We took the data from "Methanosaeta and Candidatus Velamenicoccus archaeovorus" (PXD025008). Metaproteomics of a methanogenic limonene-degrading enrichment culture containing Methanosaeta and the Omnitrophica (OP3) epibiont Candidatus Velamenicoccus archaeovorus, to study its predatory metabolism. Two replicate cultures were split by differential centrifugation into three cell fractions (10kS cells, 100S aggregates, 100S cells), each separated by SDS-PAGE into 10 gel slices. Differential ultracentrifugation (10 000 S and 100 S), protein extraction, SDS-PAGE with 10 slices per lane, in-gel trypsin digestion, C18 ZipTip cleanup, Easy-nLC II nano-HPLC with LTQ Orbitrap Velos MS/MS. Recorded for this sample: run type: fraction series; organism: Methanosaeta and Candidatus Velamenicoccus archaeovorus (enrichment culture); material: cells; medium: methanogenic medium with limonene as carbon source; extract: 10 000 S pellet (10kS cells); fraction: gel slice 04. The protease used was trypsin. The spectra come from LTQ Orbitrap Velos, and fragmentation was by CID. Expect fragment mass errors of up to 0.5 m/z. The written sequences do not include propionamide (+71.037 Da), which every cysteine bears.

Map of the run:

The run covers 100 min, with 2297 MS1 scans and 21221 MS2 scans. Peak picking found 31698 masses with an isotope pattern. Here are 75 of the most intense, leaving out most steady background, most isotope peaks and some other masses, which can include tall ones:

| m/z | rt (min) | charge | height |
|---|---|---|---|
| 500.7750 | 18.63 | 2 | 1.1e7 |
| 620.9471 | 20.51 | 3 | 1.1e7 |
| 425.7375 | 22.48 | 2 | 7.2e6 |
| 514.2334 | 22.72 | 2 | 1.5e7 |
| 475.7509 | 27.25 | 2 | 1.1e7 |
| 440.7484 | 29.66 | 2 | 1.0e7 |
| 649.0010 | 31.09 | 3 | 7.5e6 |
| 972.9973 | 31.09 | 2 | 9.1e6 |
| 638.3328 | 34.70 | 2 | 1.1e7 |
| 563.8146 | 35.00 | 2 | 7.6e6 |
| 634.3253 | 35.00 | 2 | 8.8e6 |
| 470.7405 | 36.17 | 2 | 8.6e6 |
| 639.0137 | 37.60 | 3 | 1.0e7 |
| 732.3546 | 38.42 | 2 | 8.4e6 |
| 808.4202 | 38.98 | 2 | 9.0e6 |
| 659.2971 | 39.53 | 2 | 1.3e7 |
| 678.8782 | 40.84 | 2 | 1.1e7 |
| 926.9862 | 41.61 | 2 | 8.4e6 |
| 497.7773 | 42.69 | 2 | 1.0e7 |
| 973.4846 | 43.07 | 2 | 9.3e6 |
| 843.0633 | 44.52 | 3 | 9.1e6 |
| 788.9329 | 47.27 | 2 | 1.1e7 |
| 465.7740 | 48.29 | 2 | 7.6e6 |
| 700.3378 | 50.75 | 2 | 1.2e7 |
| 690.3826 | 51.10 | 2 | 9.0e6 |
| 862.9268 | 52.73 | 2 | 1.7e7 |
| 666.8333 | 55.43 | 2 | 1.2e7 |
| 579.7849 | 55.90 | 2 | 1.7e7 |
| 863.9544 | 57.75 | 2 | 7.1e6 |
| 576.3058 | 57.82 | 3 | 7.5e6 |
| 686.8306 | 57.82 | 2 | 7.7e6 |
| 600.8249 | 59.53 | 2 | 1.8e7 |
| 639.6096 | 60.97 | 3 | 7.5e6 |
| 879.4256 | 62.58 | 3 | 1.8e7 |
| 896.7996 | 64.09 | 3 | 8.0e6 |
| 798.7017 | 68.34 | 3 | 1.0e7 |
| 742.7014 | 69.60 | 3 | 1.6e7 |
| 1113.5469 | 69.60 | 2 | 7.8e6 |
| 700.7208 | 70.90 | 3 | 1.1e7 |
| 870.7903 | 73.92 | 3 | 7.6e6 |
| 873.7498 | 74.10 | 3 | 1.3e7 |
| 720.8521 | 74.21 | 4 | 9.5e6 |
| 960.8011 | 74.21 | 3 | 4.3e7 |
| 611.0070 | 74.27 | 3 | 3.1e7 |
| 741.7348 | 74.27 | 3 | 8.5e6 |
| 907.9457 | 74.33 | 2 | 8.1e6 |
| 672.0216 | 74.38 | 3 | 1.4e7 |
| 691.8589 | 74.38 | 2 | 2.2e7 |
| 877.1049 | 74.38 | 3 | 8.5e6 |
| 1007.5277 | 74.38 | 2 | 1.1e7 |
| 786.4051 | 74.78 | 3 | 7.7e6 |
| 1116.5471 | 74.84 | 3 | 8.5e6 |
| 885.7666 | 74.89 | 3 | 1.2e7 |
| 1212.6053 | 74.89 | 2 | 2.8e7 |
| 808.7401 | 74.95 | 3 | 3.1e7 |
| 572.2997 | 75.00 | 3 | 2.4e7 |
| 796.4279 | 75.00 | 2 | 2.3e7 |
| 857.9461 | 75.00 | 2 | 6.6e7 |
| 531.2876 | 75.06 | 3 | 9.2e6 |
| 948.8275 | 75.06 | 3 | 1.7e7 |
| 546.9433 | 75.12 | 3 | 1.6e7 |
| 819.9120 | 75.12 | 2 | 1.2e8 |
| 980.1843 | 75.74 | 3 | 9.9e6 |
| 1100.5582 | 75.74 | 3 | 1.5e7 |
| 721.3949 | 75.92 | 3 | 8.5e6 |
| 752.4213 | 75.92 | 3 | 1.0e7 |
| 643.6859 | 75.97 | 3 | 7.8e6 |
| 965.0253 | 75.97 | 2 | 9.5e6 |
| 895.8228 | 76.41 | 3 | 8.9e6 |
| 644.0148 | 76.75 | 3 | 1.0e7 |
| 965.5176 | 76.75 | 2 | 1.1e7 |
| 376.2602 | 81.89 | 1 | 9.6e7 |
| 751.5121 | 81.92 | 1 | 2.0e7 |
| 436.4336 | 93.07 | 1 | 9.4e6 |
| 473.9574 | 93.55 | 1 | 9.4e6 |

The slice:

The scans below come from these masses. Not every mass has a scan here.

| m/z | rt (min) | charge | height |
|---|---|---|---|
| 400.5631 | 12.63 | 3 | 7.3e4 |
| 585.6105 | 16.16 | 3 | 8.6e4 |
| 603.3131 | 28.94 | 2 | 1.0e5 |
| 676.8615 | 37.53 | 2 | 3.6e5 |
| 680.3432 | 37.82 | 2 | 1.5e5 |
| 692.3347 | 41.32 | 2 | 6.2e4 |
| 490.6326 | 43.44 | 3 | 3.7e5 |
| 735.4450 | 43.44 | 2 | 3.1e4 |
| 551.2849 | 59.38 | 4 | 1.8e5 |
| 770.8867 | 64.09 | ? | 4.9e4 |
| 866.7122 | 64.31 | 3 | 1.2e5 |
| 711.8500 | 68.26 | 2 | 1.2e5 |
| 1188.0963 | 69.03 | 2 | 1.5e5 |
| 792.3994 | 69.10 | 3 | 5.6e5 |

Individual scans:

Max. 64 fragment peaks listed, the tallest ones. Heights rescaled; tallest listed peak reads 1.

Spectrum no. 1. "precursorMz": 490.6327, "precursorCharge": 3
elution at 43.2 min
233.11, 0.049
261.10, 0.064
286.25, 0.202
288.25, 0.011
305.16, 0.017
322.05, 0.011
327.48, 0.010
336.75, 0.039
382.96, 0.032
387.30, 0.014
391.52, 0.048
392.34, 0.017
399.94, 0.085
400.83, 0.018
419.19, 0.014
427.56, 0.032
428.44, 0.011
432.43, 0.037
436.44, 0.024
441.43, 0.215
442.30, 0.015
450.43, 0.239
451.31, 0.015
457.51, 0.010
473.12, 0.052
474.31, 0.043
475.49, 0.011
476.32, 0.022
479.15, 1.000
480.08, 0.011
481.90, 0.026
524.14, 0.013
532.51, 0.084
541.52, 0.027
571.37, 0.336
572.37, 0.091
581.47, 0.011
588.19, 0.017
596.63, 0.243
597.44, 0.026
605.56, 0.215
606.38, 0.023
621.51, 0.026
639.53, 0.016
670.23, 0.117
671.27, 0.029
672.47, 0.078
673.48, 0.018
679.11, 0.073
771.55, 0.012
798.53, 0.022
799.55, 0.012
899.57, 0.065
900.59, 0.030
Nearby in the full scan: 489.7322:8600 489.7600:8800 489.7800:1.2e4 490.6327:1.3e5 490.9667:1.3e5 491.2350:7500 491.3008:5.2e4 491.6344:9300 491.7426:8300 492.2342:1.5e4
Sequence: LFKPLAQTPSVLR
Reliability: very strong
Explained peaks:
y(5)+	571.37
y(5)++	286.25
y(6)+	672.47
y(6)++	336.75
y(8)++	436.44
y(10)++	541.52
y(11)++	605.56
y(12)++	679.11
b(2)+	261.10
b(7)+	798.53
b(7)++	399.94
b(8)+	899.57
b(8)++	450.43
y(10)-H2O++	532.51
y(11)-H2O++	596.63
b(8)-H2O++	441.43
a(2)+	233.11
y(5)+ M+1	572.37
y(6)+ M+1	673.48
b(7)+ M+1	799.55
b(8)+ M+1	900.59

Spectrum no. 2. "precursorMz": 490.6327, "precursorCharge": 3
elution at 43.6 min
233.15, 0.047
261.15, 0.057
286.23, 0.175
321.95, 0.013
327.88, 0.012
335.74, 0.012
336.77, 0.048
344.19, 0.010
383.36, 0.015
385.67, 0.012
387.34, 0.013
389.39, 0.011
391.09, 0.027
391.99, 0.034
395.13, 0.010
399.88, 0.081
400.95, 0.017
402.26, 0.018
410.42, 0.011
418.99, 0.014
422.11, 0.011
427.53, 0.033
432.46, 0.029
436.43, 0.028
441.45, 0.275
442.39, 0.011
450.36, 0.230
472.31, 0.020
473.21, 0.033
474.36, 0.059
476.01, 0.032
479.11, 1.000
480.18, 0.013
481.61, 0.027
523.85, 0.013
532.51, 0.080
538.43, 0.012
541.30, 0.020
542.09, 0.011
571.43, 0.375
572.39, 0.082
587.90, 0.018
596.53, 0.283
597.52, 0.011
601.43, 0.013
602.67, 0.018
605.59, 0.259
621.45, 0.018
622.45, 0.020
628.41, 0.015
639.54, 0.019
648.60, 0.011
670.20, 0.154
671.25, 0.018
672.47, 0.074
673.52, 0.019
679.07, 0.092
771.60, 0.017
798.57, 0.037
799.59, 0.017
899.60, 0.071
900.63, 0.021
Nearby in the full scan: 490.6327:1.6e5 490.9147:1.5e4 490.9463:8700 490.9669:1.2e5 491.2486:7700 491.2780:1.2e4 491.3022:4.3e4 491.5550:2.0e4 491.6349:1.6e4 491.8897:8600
Same precursor as scan 1 and at about the same time. The peaks in common include that scan's y(5)+, y(5)++, y(6)+, y(6)++, y(8)++, y(10)++, y(11)++ and y(12)++.
Sequence: LFKPLAQTPSVLR
Reliability: very strong
Explained peaks:
y(4)+	474.36
y(5)+	571.43
y(5)++	286.23
y(6)+	672.47
y(6)++	336.77
y(8)++	436.43
y(10)++	541.30
y(11)++	605.59
y(12)++	679.07
b(2)+	261.15
b(7)+	798.57
b(7)++	399.88
b(8)+	899.60
b(8)++	450.36
y(10)-H2O++	532.51
y(11)-H2O++	596.53
y(12)-H2O++	670.20
b(8)-H2O++	441.45
a(2)+	233.15
y(5)+ M+1	572.39
y(6)+ M+1	673.52
b(7)+ M+1	799.59
b(8)+ M+1	900.63

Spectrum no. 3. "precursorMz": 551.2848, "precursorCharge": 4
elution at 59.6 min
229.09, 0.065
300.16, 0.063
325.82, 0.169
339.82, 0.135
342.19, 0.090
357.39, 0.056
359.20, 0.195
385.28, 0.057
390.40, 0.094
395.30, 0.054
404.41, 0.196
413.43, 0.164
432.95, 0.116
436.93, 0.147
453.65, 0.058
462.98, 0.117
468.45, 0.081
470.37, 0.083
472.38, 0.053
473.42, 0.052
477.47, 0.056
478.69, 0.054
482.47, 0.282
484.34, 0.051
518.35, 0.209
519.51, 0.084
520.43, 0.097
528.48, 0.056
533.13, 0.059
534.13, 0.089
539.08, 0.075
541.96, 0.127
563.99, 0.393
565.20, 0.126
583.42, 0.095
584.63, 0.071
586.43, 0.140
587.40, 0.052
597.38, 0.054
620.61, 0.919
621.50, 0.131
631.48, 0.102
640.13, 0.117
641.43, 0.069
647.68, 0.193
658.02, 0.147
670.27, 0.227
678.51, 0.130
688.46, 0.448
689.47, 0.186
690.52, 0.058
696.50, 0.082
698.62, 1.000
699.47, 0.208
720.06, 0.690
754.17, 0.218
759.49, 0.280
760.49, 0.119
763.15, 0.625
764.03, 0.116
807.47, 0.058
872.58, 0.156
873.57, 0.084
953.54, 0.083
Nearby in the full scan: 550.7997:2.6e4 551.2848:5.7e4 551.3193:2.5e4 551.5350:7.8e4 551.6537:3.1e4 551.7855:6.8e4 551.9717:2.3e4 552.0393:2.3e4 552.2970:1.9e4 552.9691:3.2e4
Sequence: KHADLLEGVISDEHWDLPK
Reliability: very strong
Explained peaks:
y(3)+	357.39
y(4)+	472.38
y(7)++	462.98
y(8)++	520.43
y(9)++	563.99
y(10)++	620.61
y(11)++	670.27
y(12)++	698.62
y(13)++	763.15
b(6)+	678.51
b(6)++	339.82
b(7)+	807.47
b(7)++	404.41
b(8)++	432.95
b(9)++	482.47
b(10)++	539.08
b(12)++	640.13

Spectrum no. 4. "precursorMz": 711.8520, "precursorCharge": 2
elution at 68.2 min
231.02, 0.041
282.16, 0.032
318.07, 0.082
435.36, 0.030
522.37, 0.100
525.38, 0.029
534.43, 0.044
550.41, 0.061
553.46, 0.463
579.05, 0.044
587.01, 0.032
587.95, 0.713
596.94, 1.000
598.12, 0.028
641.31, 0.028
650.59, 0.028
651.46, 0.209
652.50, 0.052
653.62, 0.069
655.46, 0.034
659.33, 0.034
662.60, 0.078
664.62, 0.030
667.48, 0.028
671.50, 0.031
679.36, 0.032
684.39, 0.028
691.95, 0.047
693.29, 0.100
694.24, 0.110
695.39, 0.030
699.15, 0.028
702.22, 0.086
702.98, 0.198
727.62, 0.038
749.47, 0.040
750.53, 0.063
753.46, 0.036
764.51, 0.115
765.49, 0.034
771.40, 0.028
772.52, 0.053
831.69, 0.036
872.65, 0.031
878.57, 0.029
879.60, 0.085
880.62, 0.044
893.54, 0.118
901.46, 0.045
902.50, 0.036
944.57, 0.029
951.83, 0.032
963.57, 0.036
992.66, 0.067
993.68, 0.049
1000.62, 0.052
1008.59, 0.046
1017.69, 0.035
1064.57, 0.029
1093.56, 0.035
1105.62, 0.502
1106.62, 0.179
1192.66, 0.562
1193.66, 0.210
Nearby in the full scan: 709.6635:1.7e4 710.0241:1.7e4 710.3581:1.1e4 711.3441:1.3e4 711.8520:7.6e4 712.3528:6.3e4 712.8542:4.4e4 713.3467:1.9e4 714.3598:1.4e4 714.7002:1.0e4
Sequence: VMSPDELESFLR
Reliability: very strong
Explained peaks:
y(3)+	435.36
y(4)+	522.37
y(5)+	651.46
y(6)+	764.51
y(7)+	893.54
y(8)+	1008.59
y(9)+	1105.62
y(9)++	553.46
y(10)+	1192.66
y(10)++	596.94
b(3)+	318.07
b(6)+	659.33
b(7)+	772.52
b(8)+	901.46
y(10)-H2O++	587.95
b(6)-H2O+	641.31
prec-H2O++	702.98
y(5)+ M+1	652.50
y(6)+ M+1	765.49
y(9)+ M+1	1106.62
y(10)+ M+1	1193.66

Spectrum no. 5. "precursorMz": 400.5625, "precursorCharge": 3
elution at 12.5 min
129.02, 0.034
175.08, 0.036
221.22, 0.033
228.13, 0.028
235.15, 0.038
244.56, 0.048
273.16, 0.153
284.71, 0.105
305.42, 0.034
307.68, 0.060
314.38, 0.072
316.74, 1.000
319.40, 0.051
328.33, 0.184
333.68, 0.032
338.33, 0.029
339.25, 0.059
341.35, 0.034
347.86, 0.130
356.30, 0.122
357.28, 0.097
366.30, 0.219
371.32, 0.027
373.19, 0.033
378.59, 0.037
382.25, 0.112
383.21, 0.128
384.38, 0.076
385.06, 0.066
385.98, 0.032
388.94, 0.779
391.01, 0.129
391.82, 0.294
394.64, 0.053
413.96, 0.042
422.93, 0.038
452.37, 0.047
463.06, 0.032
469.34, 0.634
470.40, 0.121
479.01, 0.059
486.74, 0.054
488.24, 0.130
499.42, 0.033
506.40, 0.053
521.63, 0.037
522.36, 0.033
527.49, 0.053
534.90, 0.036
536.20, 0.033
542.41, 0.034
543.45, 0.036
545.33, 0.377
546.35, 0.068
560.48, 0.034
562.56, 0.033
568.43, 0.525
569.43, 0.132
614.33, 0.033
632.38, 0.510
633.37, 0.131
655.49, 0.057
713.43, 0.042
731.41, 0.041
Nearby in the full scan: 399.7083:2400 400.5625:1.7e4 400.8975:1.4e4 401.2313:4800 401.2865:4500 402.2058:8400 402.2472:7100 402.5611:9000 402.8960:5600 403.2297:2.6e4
Sequence: LNQIVAEREK
Reliability: very strong
Explained peaks:
y(5)+	632.38
y(5)++	316.74
y(6)+	731.41
y(6)++	366.30
y(7)++	422.93
b(2)+	228.13
b(3)+	356.30
b(4)+	469.34
b(5)+	568.43
b(5)++	284.71
a(3)+	328.33
b(4)+ M+1	470.40
b(5)+ M+1	569.43
y(5)+ M+1	633.37

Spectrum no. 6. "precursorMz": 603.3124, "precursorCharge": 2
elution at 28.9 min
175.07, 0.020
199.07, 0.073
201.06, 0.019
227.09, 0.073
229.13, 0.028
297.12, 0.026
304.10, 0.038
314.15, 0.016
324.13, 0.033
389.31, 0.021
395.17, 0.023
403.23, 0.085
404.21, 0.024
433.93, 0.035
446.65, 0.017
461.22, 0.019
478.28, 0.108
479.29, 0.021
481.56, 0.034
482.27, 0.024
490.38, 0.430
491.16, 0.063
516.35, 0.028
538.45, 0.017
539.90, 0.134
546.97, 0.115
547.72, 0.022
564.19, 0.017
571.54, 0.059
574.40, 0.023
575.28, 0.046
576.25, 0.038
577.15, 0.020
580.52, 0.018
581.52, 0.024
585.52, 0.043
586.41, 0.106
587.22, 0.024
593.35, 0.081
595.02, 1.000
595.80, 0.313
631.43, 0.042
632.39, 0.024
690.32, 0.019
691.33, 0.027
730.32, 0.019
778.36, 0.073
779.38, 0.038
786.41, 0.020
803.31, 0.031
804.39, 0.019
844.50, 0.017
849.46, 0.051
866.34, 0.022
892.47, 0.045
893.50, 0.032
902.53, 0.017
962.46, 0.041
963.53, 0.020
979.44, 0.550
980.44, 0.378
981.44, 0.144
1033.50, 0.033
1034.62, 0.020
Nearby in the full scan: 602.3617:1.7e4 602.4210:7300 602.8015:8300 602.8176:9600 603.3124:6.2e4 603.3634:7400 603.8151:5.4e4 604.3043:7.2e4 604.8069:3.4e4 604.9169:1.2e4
Sequence: IISNM[Oxidation]DIVER
Reliability: very strong
Explained peaks:
y(1)+	175.07
y(2)+	304.10
y(3)+	403.23
y(4)+	516.35
y(5)+	631.43
y(6)+	778.36
y(7)+	892.47
y(8)+	979.44
y(8)++	490.38
y(9)++	546.97
b(2)+	227.09
b(5)+	575.28
b(6)+	690.32
b(7)+	803.31
y(8)-NH3+	962.46
b(7)-NH3+	786.41
a(2)+	199.07
y(3)+ M+1	404.21
y(6)+ M+1	779.38
b(7)+ M+1	804.39
y(7)+ M+1	893.50
y(8)-NH3+ M+1	963.53
y(8)+ M+1	980.44

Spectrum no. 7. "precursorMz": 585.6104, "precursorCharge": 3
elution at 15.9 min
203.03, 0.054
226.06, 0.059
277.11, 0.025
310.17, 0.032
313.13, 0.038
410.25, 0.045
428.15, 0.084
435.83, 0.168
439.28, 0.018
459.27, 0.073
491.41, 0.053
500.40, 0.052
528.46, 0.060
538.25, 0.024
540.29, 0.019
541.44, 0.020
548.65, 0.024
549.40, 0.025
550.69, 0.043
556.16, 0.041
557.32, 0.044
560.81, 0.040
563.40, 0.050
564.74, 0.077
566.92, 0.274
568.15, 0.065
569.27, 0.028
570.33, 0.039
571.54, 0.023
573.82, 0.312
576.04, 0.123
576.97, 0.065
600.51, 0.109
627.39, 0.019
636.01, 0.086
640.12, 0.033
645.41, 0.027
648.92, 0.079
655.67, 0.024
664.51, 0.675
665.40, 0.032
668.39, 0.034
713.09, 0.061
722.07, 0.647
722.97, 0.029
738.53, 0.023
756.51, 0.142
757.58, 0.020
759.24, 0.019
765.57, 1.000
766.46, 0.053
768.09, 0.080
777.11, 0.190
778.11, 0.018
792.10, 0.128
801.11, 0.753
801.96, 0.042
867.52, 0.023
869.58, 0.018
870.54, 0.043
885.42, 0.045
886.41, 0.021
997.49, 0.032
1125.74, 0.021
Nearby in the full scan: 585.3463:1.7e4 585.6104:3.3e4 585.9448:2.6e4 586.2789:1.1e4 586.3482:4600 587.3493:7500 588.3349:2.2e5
Sequence: GPASDGAAEEPKADGAKPS
Reliability: very strong
Explained peaks:
y(2)+	203.03
y(5)+	459.27
y(7)+	645.41
y(9)+	870.54
y(9)++	435.83
y(10)++	500.40
y(11)++	564.74
y(12)++	600.51
y(13)++	636.01
y(14)++	664.51
y(15)++	722.07
y(16)++	765.57
y(17)++	801.11
y(18)+++	566.92
b(3)+	226.06
b(5)+	428.15
b(10)+	885.42
b(14)++	648.92
b(17)++	777.11
y(16)-H2O++	756.51
y(17)-H2O++	792.10
b(7)-H2O+	538.25
b(17)-H2O++	768.09
b(10)+ M+1	886.41

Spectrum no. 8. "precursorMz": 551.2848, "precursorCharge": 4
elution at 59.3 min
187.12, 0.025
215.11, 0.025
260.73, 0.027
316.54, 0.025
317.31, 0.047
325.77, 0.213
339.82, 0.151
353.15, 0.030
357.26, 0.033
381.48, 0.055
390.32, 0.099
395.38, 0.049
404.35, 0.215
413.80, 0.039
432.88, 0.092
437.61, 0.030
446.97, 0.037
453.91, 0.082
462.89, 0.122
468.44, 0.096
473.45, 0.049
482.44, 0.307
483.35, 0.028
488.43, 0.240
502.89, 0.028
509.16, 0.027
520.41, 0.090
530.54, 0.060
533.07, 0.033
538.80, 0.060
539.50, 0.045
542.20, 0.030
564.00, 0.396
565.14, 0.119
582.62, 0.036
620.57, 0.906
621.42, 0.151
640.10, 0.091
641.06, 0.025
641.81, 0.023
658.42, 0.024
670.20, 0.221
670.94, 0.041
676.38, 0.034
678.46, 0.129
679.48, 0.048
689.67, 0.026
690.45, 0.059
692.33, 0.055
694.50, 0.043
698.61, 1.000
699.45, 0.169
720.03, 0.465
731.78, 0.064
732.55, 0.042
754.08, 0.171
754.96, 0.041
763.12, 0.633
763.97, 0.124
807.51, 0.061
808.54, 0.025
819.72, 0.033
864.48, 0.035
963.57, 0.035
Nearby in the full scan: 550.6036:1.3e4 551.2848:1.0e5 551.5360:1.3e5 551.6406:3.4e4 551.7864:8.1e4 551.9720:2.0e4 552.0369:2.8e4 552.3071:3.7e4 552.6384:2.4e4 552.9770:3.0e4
The same precursor as scan 3 and at about the same time. The peaks in common include scan 3's y(3)+, y(7)++, y(8)++, y(9)++, y(10)++, y(11)++, y(12)++ and y(13)++.
Sequence: KHADLLEGVISDEHWDLPK
Reliability: very strong
Explained peaks:
y(3)+	357.26
y(5)+	658.42
y(7)++	462.89
y(8)++	520.41
y(9)++	564.00
y(10)++	620.57
y(11)++	670.20
y(12)++	698.61
y(13)++	763.12
b(6)+	678.46
b(6)++	339.82
b(7)+	807.51
b(7)++	404.35
b(8)+	864.48
b(8)++	432.88
b(9)+	963.57
b(9)++	482.44
b(10)++	538.80
b(12)++	640.10
y(13)-H2O++	754.08
b(6)+ M+1	679.48
b(7)+ M+1	808.54

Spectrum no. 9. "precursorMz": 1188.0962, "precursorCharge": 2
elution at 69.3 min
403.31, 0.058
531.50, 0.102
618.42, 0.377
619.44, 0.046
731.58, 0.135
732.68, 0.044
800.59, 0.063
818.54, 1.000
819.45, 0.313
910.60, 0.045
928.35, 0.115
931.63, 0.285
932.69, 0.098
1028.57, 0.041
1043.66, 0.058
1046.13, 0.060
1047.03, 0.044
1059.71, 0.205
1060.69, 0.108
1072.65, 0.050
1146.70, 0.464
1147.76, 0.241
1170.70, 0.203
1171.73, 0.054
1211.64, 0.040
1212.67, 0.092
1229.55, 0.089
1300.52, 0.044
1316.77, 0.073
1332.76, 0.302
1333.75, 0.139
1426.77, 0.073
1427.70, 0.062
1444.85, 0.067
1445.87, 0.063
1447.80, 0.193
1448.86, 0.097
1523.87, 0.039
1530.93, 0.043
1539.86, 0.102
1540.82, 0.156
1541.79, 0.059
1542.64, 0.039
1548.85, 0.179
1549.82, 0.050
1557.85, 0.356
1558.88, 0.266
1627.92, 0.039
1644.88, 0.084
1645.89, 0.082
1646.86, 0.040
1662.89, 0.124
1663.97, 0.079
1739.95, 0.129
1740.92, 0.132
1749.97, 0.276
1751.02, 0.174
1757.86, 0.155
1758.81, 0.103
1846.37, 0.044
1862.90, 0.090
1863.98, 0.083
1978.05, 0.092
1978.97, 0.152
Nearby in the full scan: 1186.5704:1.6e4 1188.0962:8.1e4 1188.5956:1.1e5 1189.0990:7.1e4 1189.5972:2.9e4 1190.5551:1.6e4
Sequence: VNAIDLSNTDWSQISLSQVER
Reliability: very strong
Explained peaks:
y(3)+	403.31
y(4)+	531.50
y(5)+	618.42
y(6)+	731.58
y(7)+	818.54
y(8)+	931.63
y(9)+	1059.71
y(10)+	1146.70
y(11)+	1332.76
y(12)+	1447.80
y(13)+	1548.85
y(14)+	1662.89
y(15)+	1749.97
y(16)+	1862.90
y(17)+	1978.05
y(18)++	1046.13
b(10)+	1043.66
b(11)+	1229.55
b(12)+	1316.77
b(13)+	1444.85
b(14)+	1557.85
b(15)+	1644.88
b(16)+	1757.86
y(7)-H2O+	800.59
y(13)-H2O+	1530.93
y(19)-H2O++	1072.65
b(9)-H2O+	910.60
b(11)-H2O+	1211.64
b(11)-NH3+	1212.67
b(13)-H2O+	1426.77
b(14)-H2O+	1539.86
b(14)-NH3+	1540.82
b(15)-NH3+	1627.92
b(16)-H2O+	1739.95
y(5)+ M+1	619.44
y(6)+ M+1	732.68
y(7)+ M+1	819.45
y(8)+ M+1	932.69
y(9)+ M+1	1060.69
y(10)+ M+1	1147.76
y(11)+ M+1	1333.75
b(13)+ M+1	1445.87
y(12)+ M+1	1448.86
b(14)-NH3+ M+1	1541.79
y(13)+ M+1	1549.82
b(14)+ M+1	1558.88
y(14)+ M+1	1663.97
y(15)+ M+1	1751.02
b(16)+ M+1	1758.81
y(16)+ M+1	1863.98

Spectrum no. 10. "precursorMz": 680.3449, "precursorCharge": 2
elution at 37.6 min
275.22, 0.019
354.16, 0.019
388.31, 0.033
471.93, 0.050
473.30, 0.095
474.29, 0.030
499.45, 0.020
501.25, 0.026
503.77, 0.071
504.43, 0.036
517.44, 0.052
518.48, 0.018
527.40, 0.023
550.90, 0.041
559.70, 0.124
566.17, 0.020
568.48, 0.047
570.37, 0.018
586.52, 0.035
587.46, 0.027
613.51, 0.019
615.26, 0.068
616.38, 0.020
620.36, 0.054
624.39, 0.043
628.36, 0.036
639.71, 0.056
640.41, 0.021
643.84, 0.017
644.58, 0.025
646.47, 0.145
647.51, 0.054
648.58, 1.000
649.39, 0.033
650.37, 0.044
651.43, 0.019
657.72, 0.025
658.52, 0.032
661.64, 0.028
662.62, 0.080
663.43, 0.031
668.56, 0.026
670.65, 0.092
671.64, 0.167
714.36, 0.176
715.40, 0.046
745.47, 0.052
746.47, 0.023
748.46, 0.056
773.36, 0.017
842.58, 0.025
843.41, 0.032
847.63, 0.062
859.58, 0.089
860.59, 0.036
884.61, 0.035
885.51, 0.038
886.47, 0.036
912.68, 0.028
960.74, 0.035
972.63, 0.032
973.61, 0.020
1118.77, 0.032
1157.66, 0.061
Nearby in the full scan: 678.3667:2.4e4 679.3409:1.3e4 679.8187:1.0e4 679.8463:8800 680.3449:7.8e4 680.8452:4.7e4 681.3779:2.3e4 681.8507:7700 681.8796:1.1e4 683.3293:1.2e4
Sequence: [Gln->pyro-Glu]-QLEM[Oxidation]NVEELKK
Reliability: very strong
Explained peaks:
y(2)+	275.22
y(3)+	388.31
y(4)+	517.44
y(5)+	646.47
y(6)+	745.47
y(7)+	859.58
y(9)++	568.48
b(4)+	501.25
b(5)+	615.26
b(6)+	714.36
b(7)+	843.41
y(5)-H2O+	628.36
y(7)-NH3+	842.58
a(4)+	473.30
prec-H2O++	671.64
y(4)+ M+1	518.48
b(5)+ M+1	616.38
y(5)+ M+1	647.51
b(6)+ M+1	715.40
y(6)+ M+1	746.47
y(7)+ M+1	860.59

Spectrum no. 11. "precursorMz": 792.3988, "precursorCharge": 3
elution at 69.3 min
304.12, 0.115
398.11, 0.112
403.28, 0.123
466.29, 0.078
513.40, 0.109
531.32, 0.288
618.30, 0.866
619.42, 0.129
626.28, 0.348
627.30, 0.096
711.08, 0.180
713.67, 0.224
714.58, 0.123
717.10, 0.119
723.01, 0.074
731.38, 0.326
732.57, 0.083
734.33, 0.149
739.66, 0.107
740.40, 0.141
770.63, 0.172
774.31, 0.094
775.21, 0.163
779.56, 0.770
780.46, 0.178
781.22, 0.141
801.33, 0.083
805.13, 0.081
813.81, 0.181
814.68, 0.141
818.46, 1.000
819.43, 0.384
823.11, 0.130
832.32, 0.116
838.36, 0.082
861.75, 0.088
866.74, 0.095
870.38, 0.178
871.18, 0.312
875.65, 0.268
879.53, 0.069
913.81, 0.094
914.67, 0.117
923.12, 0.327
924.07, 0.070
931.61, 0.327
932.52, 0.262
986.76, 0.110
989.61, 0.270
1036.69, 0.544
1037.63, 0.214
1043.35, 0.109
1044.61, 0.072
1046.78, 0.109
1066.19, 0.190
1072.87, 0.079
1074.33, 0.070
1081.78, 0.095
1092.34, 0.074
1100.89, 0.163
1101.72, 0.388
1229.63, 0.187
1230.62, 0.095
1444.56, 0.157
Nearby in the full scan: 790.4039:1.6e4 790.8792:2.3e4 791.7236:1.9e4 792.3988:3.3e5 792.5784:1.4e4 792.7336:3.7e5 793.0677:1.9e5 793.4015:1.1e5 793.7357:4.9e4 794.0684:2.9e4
Same neutral mass as scan 9, at another charge and at about the same time. Shared peaks include that scan's b(11)+, b(13)+, y(3)+, y(4)+, y(5)+, y(6)+, y(7)+ and y(8)+.
Sequence: VNAIDLSNTDWSQISLSQVER
Reliability: very strong
Explained peaks:
y(2)+	304.12
y(3)+	403.28
y(4)+	531.32
y(5)+	618.30
y(6)+	731.38
y(7)+	818.46
y(8)+	931.61
y(8)++	466.29
y(13)++	775.21
y(14)++	832.32
y(15)++	875.65
y(17)++	989.61
y(19)++	1081.78
b(6)+	626.28
b(11)+	1229.63
b(13)+	1444.56
b(13)++	723.01
b(14)++	779.56
b(16)++	879.53
b(17)++	923.12
b(19)++	1036.69
b(14)-H2O++	770.63
b(20)-H2O++	1092.34
b(10)-H2O++ or b(5)+	513.40
b(15)++ or y(14)-H2O++	823.11
y(5)+ M+1	619.42
b(6)+ M+1	627.30
y(6)+ M+1	732.57
y(7)+ M+1	819.43
b(11)+ M+1	1230.62

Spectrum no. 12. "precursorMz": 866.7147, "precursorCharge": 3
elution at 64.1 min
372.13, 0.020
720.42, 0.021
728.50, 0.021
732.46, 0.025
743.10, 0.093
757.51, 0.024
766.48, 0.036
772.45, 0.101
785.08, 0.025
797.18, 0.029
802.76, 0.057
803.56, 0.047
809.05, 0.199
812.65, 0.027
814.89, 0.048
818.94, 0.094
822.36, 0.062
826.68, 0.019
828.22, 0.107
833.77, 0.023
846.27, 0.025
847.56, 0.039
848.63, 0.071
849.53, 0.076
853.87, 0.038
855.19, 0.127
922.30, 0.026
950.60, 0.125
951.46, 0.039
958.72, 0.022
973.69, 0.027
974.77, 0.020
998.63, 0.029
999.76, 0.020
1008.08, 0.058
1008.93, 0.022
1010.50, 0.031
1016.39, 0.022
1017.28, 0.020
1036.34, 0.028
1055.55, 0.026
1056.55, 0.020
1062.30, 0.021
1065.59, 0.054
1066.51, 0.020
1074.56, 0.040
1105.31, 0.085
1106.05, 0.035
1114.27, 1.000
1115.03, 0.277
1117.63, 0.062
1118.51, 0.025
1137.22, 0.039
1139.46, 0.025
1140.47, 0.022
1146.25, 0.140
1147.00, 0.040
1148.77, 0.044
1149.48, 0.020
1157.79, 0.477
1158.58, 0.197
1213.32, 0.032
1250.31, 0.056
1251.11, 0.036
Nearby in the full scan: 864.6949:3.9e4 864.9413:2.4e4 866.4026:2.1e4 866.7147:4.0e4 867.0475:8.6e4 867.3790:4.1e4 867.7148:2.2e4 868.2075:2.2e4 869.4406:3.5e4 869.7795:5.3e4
Sequence: VGQSPDDGSLVSWMEYDYNHNGK
Reliability: very strong
Explained peaks:
y(6)+	732.46
y(8)+	1010.50
y(9)+	1139.46
y(12)++	772.45
y(16)++	950.60
y(17)++	1008.08
y(18)++	1065.59
y(19)++	1114.27
y(19)+++	743.10
y(20)++	1157.79
b(4)+	372.13
b(11)+	1055.55
y(21)-H2O+++ or y(21)-NH3+++	809.05
y(19)-H2O++ or y(19)-NH3++	1105.31
b(11)+ M+1	1056.55
y(9)+ M+1	1140.47

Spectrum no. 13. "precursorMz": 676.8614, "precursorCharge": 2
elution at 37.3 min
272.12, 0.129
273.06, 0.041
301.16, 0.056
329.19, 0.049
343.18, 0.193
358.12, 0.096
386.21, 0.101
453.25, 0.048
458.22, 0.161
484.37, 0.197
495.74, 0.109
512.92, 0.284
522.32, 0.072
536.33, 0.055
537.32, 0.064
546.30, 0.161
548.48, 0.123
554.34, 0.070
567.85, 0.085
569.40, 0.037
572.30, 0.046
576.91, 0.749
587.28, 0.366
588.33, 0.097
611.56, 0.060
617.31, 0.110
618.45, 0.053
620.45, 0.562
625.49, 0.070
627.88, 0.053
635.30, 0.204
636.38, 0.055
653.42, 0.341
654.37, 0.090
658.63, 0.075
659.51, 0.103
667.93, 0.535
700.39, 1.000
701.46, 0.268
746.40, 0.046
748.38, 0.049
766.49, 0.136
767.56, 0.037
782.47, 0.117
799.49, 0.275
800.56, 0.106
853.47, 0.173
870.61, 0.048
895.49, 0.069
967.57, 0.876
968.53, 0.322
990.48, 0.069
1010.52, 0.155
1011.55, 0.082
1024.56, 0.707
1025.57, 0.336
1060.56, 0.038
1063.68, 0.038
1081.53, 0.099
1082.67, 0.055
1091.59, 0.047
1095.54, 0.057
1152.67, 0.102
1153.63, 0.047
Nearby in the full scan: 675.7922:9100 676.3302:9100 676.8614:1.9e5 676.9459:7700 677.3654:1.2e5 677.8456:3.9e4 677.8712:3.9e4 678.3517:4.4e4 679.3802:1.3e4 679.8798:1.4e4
Sequence: ISGAGPAVLEDAPR
Reliability: very strong
Explained peaks:
y(2)+	272.12
y(3)+	343.18
y(4)+	458.22
y(5)+	587.28
y(6)+	700.39
y(7)+	799.49
y(8)+	870.61
y(9)+	967.57
y(9)++	484.37
y(10)+	1024.56
y(10)++	512.92
y(11)+	1095.54
y(11)++	548.48
y(12)+	1152.67
y(12)++	576.91
y(13)++	620.45
b(4)+	329.19
b(5)+	386.21
b(7)+	554.34
b(8)+	653.42
b(9)+	766.49
b(10)+	895.49
b(11)+	1010.52
b(12)+	1081.53
y(7)-NH3+	782.47
y(8)-NH3+	853.47
y(12)-H2O++	567.85
b(7)-H2O+	536.33
b(7)-NH3+	537.32
b(8)-H2O+	635.30
b(9)-H2O+	748.38
b(12)-H2O+	1063.68
a(4)+	301.16
prec-H2O++	667.93
y(5)+ M+1	588.33
b(8)+ M+1	654.37
y(6)+ M+1	701.46
b(9)+ M+1	767.56
y(7)+ M+1	800.56
y(9)+ M+1	968.53
b(11)+ M+1	1011.55
y(10)+ M+1	1025.57
b(12)+ M+1	1082.67
y(12)+ M+1	1153.63

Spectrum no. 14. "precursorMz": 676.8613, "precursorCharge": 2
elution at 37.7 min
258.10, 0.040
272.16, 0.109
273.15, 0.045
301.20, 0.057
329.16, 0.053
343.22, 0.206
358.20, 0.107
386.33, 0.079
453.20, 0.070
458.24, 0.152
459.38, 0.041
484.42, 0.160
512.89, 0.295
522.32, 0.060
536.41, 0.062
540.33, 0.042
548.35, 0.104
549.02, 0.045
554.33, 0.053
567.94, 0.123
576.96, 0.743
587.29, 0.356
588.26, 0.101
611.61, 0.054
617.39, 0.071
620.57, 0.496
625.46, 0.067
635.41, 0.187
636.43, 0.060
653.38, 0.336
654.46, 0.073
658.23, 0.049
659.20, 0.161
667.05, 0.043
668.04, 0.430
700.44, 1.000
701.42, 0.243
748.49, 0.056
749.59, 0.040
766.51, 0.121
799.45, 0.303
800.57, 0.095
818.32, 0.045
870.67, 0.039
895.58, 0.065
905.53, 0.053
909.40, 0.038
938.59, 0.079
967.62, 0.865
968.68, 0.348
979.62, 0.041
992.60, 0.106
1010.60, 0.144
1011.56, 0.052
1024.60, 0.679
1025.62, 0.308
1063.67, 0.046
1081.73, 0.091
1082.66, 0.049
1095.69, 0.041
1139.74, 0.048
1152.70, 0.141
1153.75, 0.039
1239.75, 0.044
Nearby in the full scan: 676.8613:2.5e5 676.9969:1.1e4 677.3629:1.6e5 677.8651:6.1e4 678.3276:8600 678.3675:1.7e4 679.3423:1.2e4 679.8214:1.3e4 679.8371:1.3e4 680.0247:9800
The same precursor as scan 13 and at about the same time. The peaks in common include scan 13's y(9)++, y(10)+, y(10)++, y(11)+, y(11)++, y(12)+, y(12)++ and y(13)++.
Sequence: ISGAGPAVLEDAPR
Reliability: very strong
Explained peaks:
y(2)+	272.16
y(3)+	343.22
y(4)+	458.24
y(5)+	587.29
y(6)+	700.44
y(7)+	799.45
y(9)+	967.62
y(9)++	484.42
y(10)+	1024.60
y(10)++	512.89
y(11)+	1095.69
y(11)++	548.35
y(12)+	1152.70
y(12)++	576.96
y(13)+	1239.75
y(13)++	620.57
b(3)+	258.10
b(4)+	329.16
b(5)+	386.33
b(7)+	554.33
b(8)+	653.38
b(9)+	766.51
b(10)+	895.58
b(11)+	1010.60
b(12)+	1081.73
y(12)-H2O++	567.94
b(7)-H2O+	536.41
b(8)-H2O+	635.41
b(9)-H2O+	748.49
b(11)-H2O+	992.60
b(12)-H2O+	1063.67
a(4)+	301.20
a(5)+	358.20
a(8)+	625.46
prec-H2O++	668.04
y(4)+ M+1	459.38
y(5)+ M+1	588.26
b(8)-H2O+ M+1	636.43
b(8)+ M+1	654.46
y(6)+ M+1	701.42
y(7)+ M+1	800.57
y(9)+ M+1	968.68
b(11)+ M+1	1011.56
y(10)+ M+1	1025.62
b(12)+ M+1	1082.66
y(12)+ M+1	1153.75

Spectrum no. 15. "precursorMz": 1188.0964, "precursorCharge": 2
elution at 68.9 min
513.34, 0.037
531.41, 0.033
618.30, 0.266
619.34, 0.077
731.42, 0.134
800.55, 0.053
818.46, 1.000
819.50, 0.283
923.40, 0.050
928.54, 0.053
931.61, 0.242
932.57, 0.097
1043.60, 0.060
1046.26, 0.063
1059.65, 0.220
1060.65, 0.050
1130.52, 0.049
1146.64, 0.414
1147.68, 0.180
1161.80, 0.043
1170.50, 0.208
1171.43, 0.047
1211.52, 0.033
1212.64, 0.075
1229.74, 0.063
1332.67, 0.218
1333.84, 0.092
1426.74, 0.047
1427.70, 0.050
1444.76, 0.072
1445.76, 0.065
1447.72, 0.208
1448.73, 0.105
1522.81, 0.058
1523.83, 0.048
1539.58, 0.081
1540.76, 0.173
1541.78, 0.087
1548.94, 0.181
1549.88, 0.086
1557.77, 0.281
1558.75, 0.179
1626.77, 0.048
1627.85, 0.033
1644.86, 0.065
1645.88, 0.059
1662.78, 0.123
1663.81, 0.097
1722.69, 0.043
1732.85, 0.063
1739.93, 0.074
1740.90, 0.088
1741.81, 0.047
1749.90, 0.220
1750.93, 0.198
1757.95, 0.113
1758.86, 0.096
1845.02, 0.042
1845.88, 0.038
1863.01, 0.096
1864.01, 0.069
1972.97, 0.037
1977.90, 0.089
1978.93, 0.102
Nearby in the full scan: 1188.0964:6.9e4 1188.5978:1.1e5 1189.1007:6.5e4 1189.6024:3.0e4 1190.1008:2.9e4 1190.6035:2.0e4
The same precursor as scan 9 and at about the same time. Recurring here: that scan's y(11)+, y(12)+, y(13)+, y(14)+, y(15)+, y(16)+, y(17)+ and y(18)++.
Sequence: VNAIDLSNTDWSQISLSQVER
Reliability: very strong
Explained peaks:
y(4)+	531.41
y(5)+	618.30
y(6)+	731.42
y(7)+	818.46
y(8)+	931.61
y(9)+	1059.65
y(10)+	1146.64
y(11)+	1332.67
y(12)+	1447.72
y(13)+	1548.94
y(14)+	1662.78
y(15)+	1749.90
y(16)+	1863.01
y(17)+	1977.90
y(18)++	1046.26
b(9)+	928.54
b(10)+	1043.60
b(11)+	1229.74
b(13)+	1444.76
b(14)+	1557.77
b(16)+	1757.95
b(18)+	1972.97
y(7)-H2O+	800.55
y(15)-NH3+	1732.85
b(11)-H2O+	1211.52
b(11)-NH3+	1212.64
b(13)-H2O+	1426.74
b(13)-NH3+	1427.70
b(14)-NH3+	1540.76
b(15)-H2O+	1626.77
b(16)-H2O+	1739.93
b(16)-NH3+	1740.90
y(5)+ M+1	619.34
y(7)+ M+1	819.50
y(8)+ M+1	932.57
y(9)+ M+1	1060.65
y(10)+ M+1	1147.68
y(11)+ M+1	1333.84
b(13)+ M+1	1445.76
y(12)+ M+1	1448.73
b(14)-NH3+ M+1	1541.78
y(13)+ M+1	1549.88
b(14)+ M+1	1558.75
y(14)+ M+1	1663.81
b(16)-NH3+ M+1	1741.81
y(15)+ M+1	1750.93
b(16)+ M+1	1758.86
y(16)+ M+1	1864.01
y(17)+ M+1	1978.93

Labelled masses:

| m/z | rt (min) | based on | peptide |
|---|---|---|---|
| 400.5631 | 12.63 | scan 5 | LNQIVAEREK |
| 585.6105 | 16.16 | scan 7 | GPASDGAAEEPKADGAKPS |
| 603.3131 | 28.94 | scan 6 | IISNM[Oxidation]DIVER |
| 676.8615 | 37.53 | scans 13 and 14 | ISGAGPAVLEDAPR |
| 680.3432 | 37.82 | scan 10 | [Gln->pyro-Glu]-QLEM[Oxidation]NVEELKK |
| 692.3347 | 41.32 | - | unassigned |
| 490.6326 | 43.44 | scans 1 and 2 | LFKPLAQTPSVLR |
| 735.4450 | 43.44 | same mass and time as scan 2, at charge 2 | LFKPLAQTPSVLR |
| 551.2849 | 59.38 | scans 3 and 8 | KHADLLEGVISDEHWDLPK |
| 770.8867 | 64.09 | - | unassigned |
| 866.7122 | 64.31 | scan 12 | VGQSPDDGSLVSWMEYDYNHNGK |
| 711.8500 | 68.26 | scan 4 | VMSPDELESFLR |
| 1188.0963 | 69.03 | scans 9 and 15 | VNAIDLSNTDWSQISLSQVER |
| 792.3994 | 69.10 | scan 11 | VNAIDLSNTDWSQISLSQVER |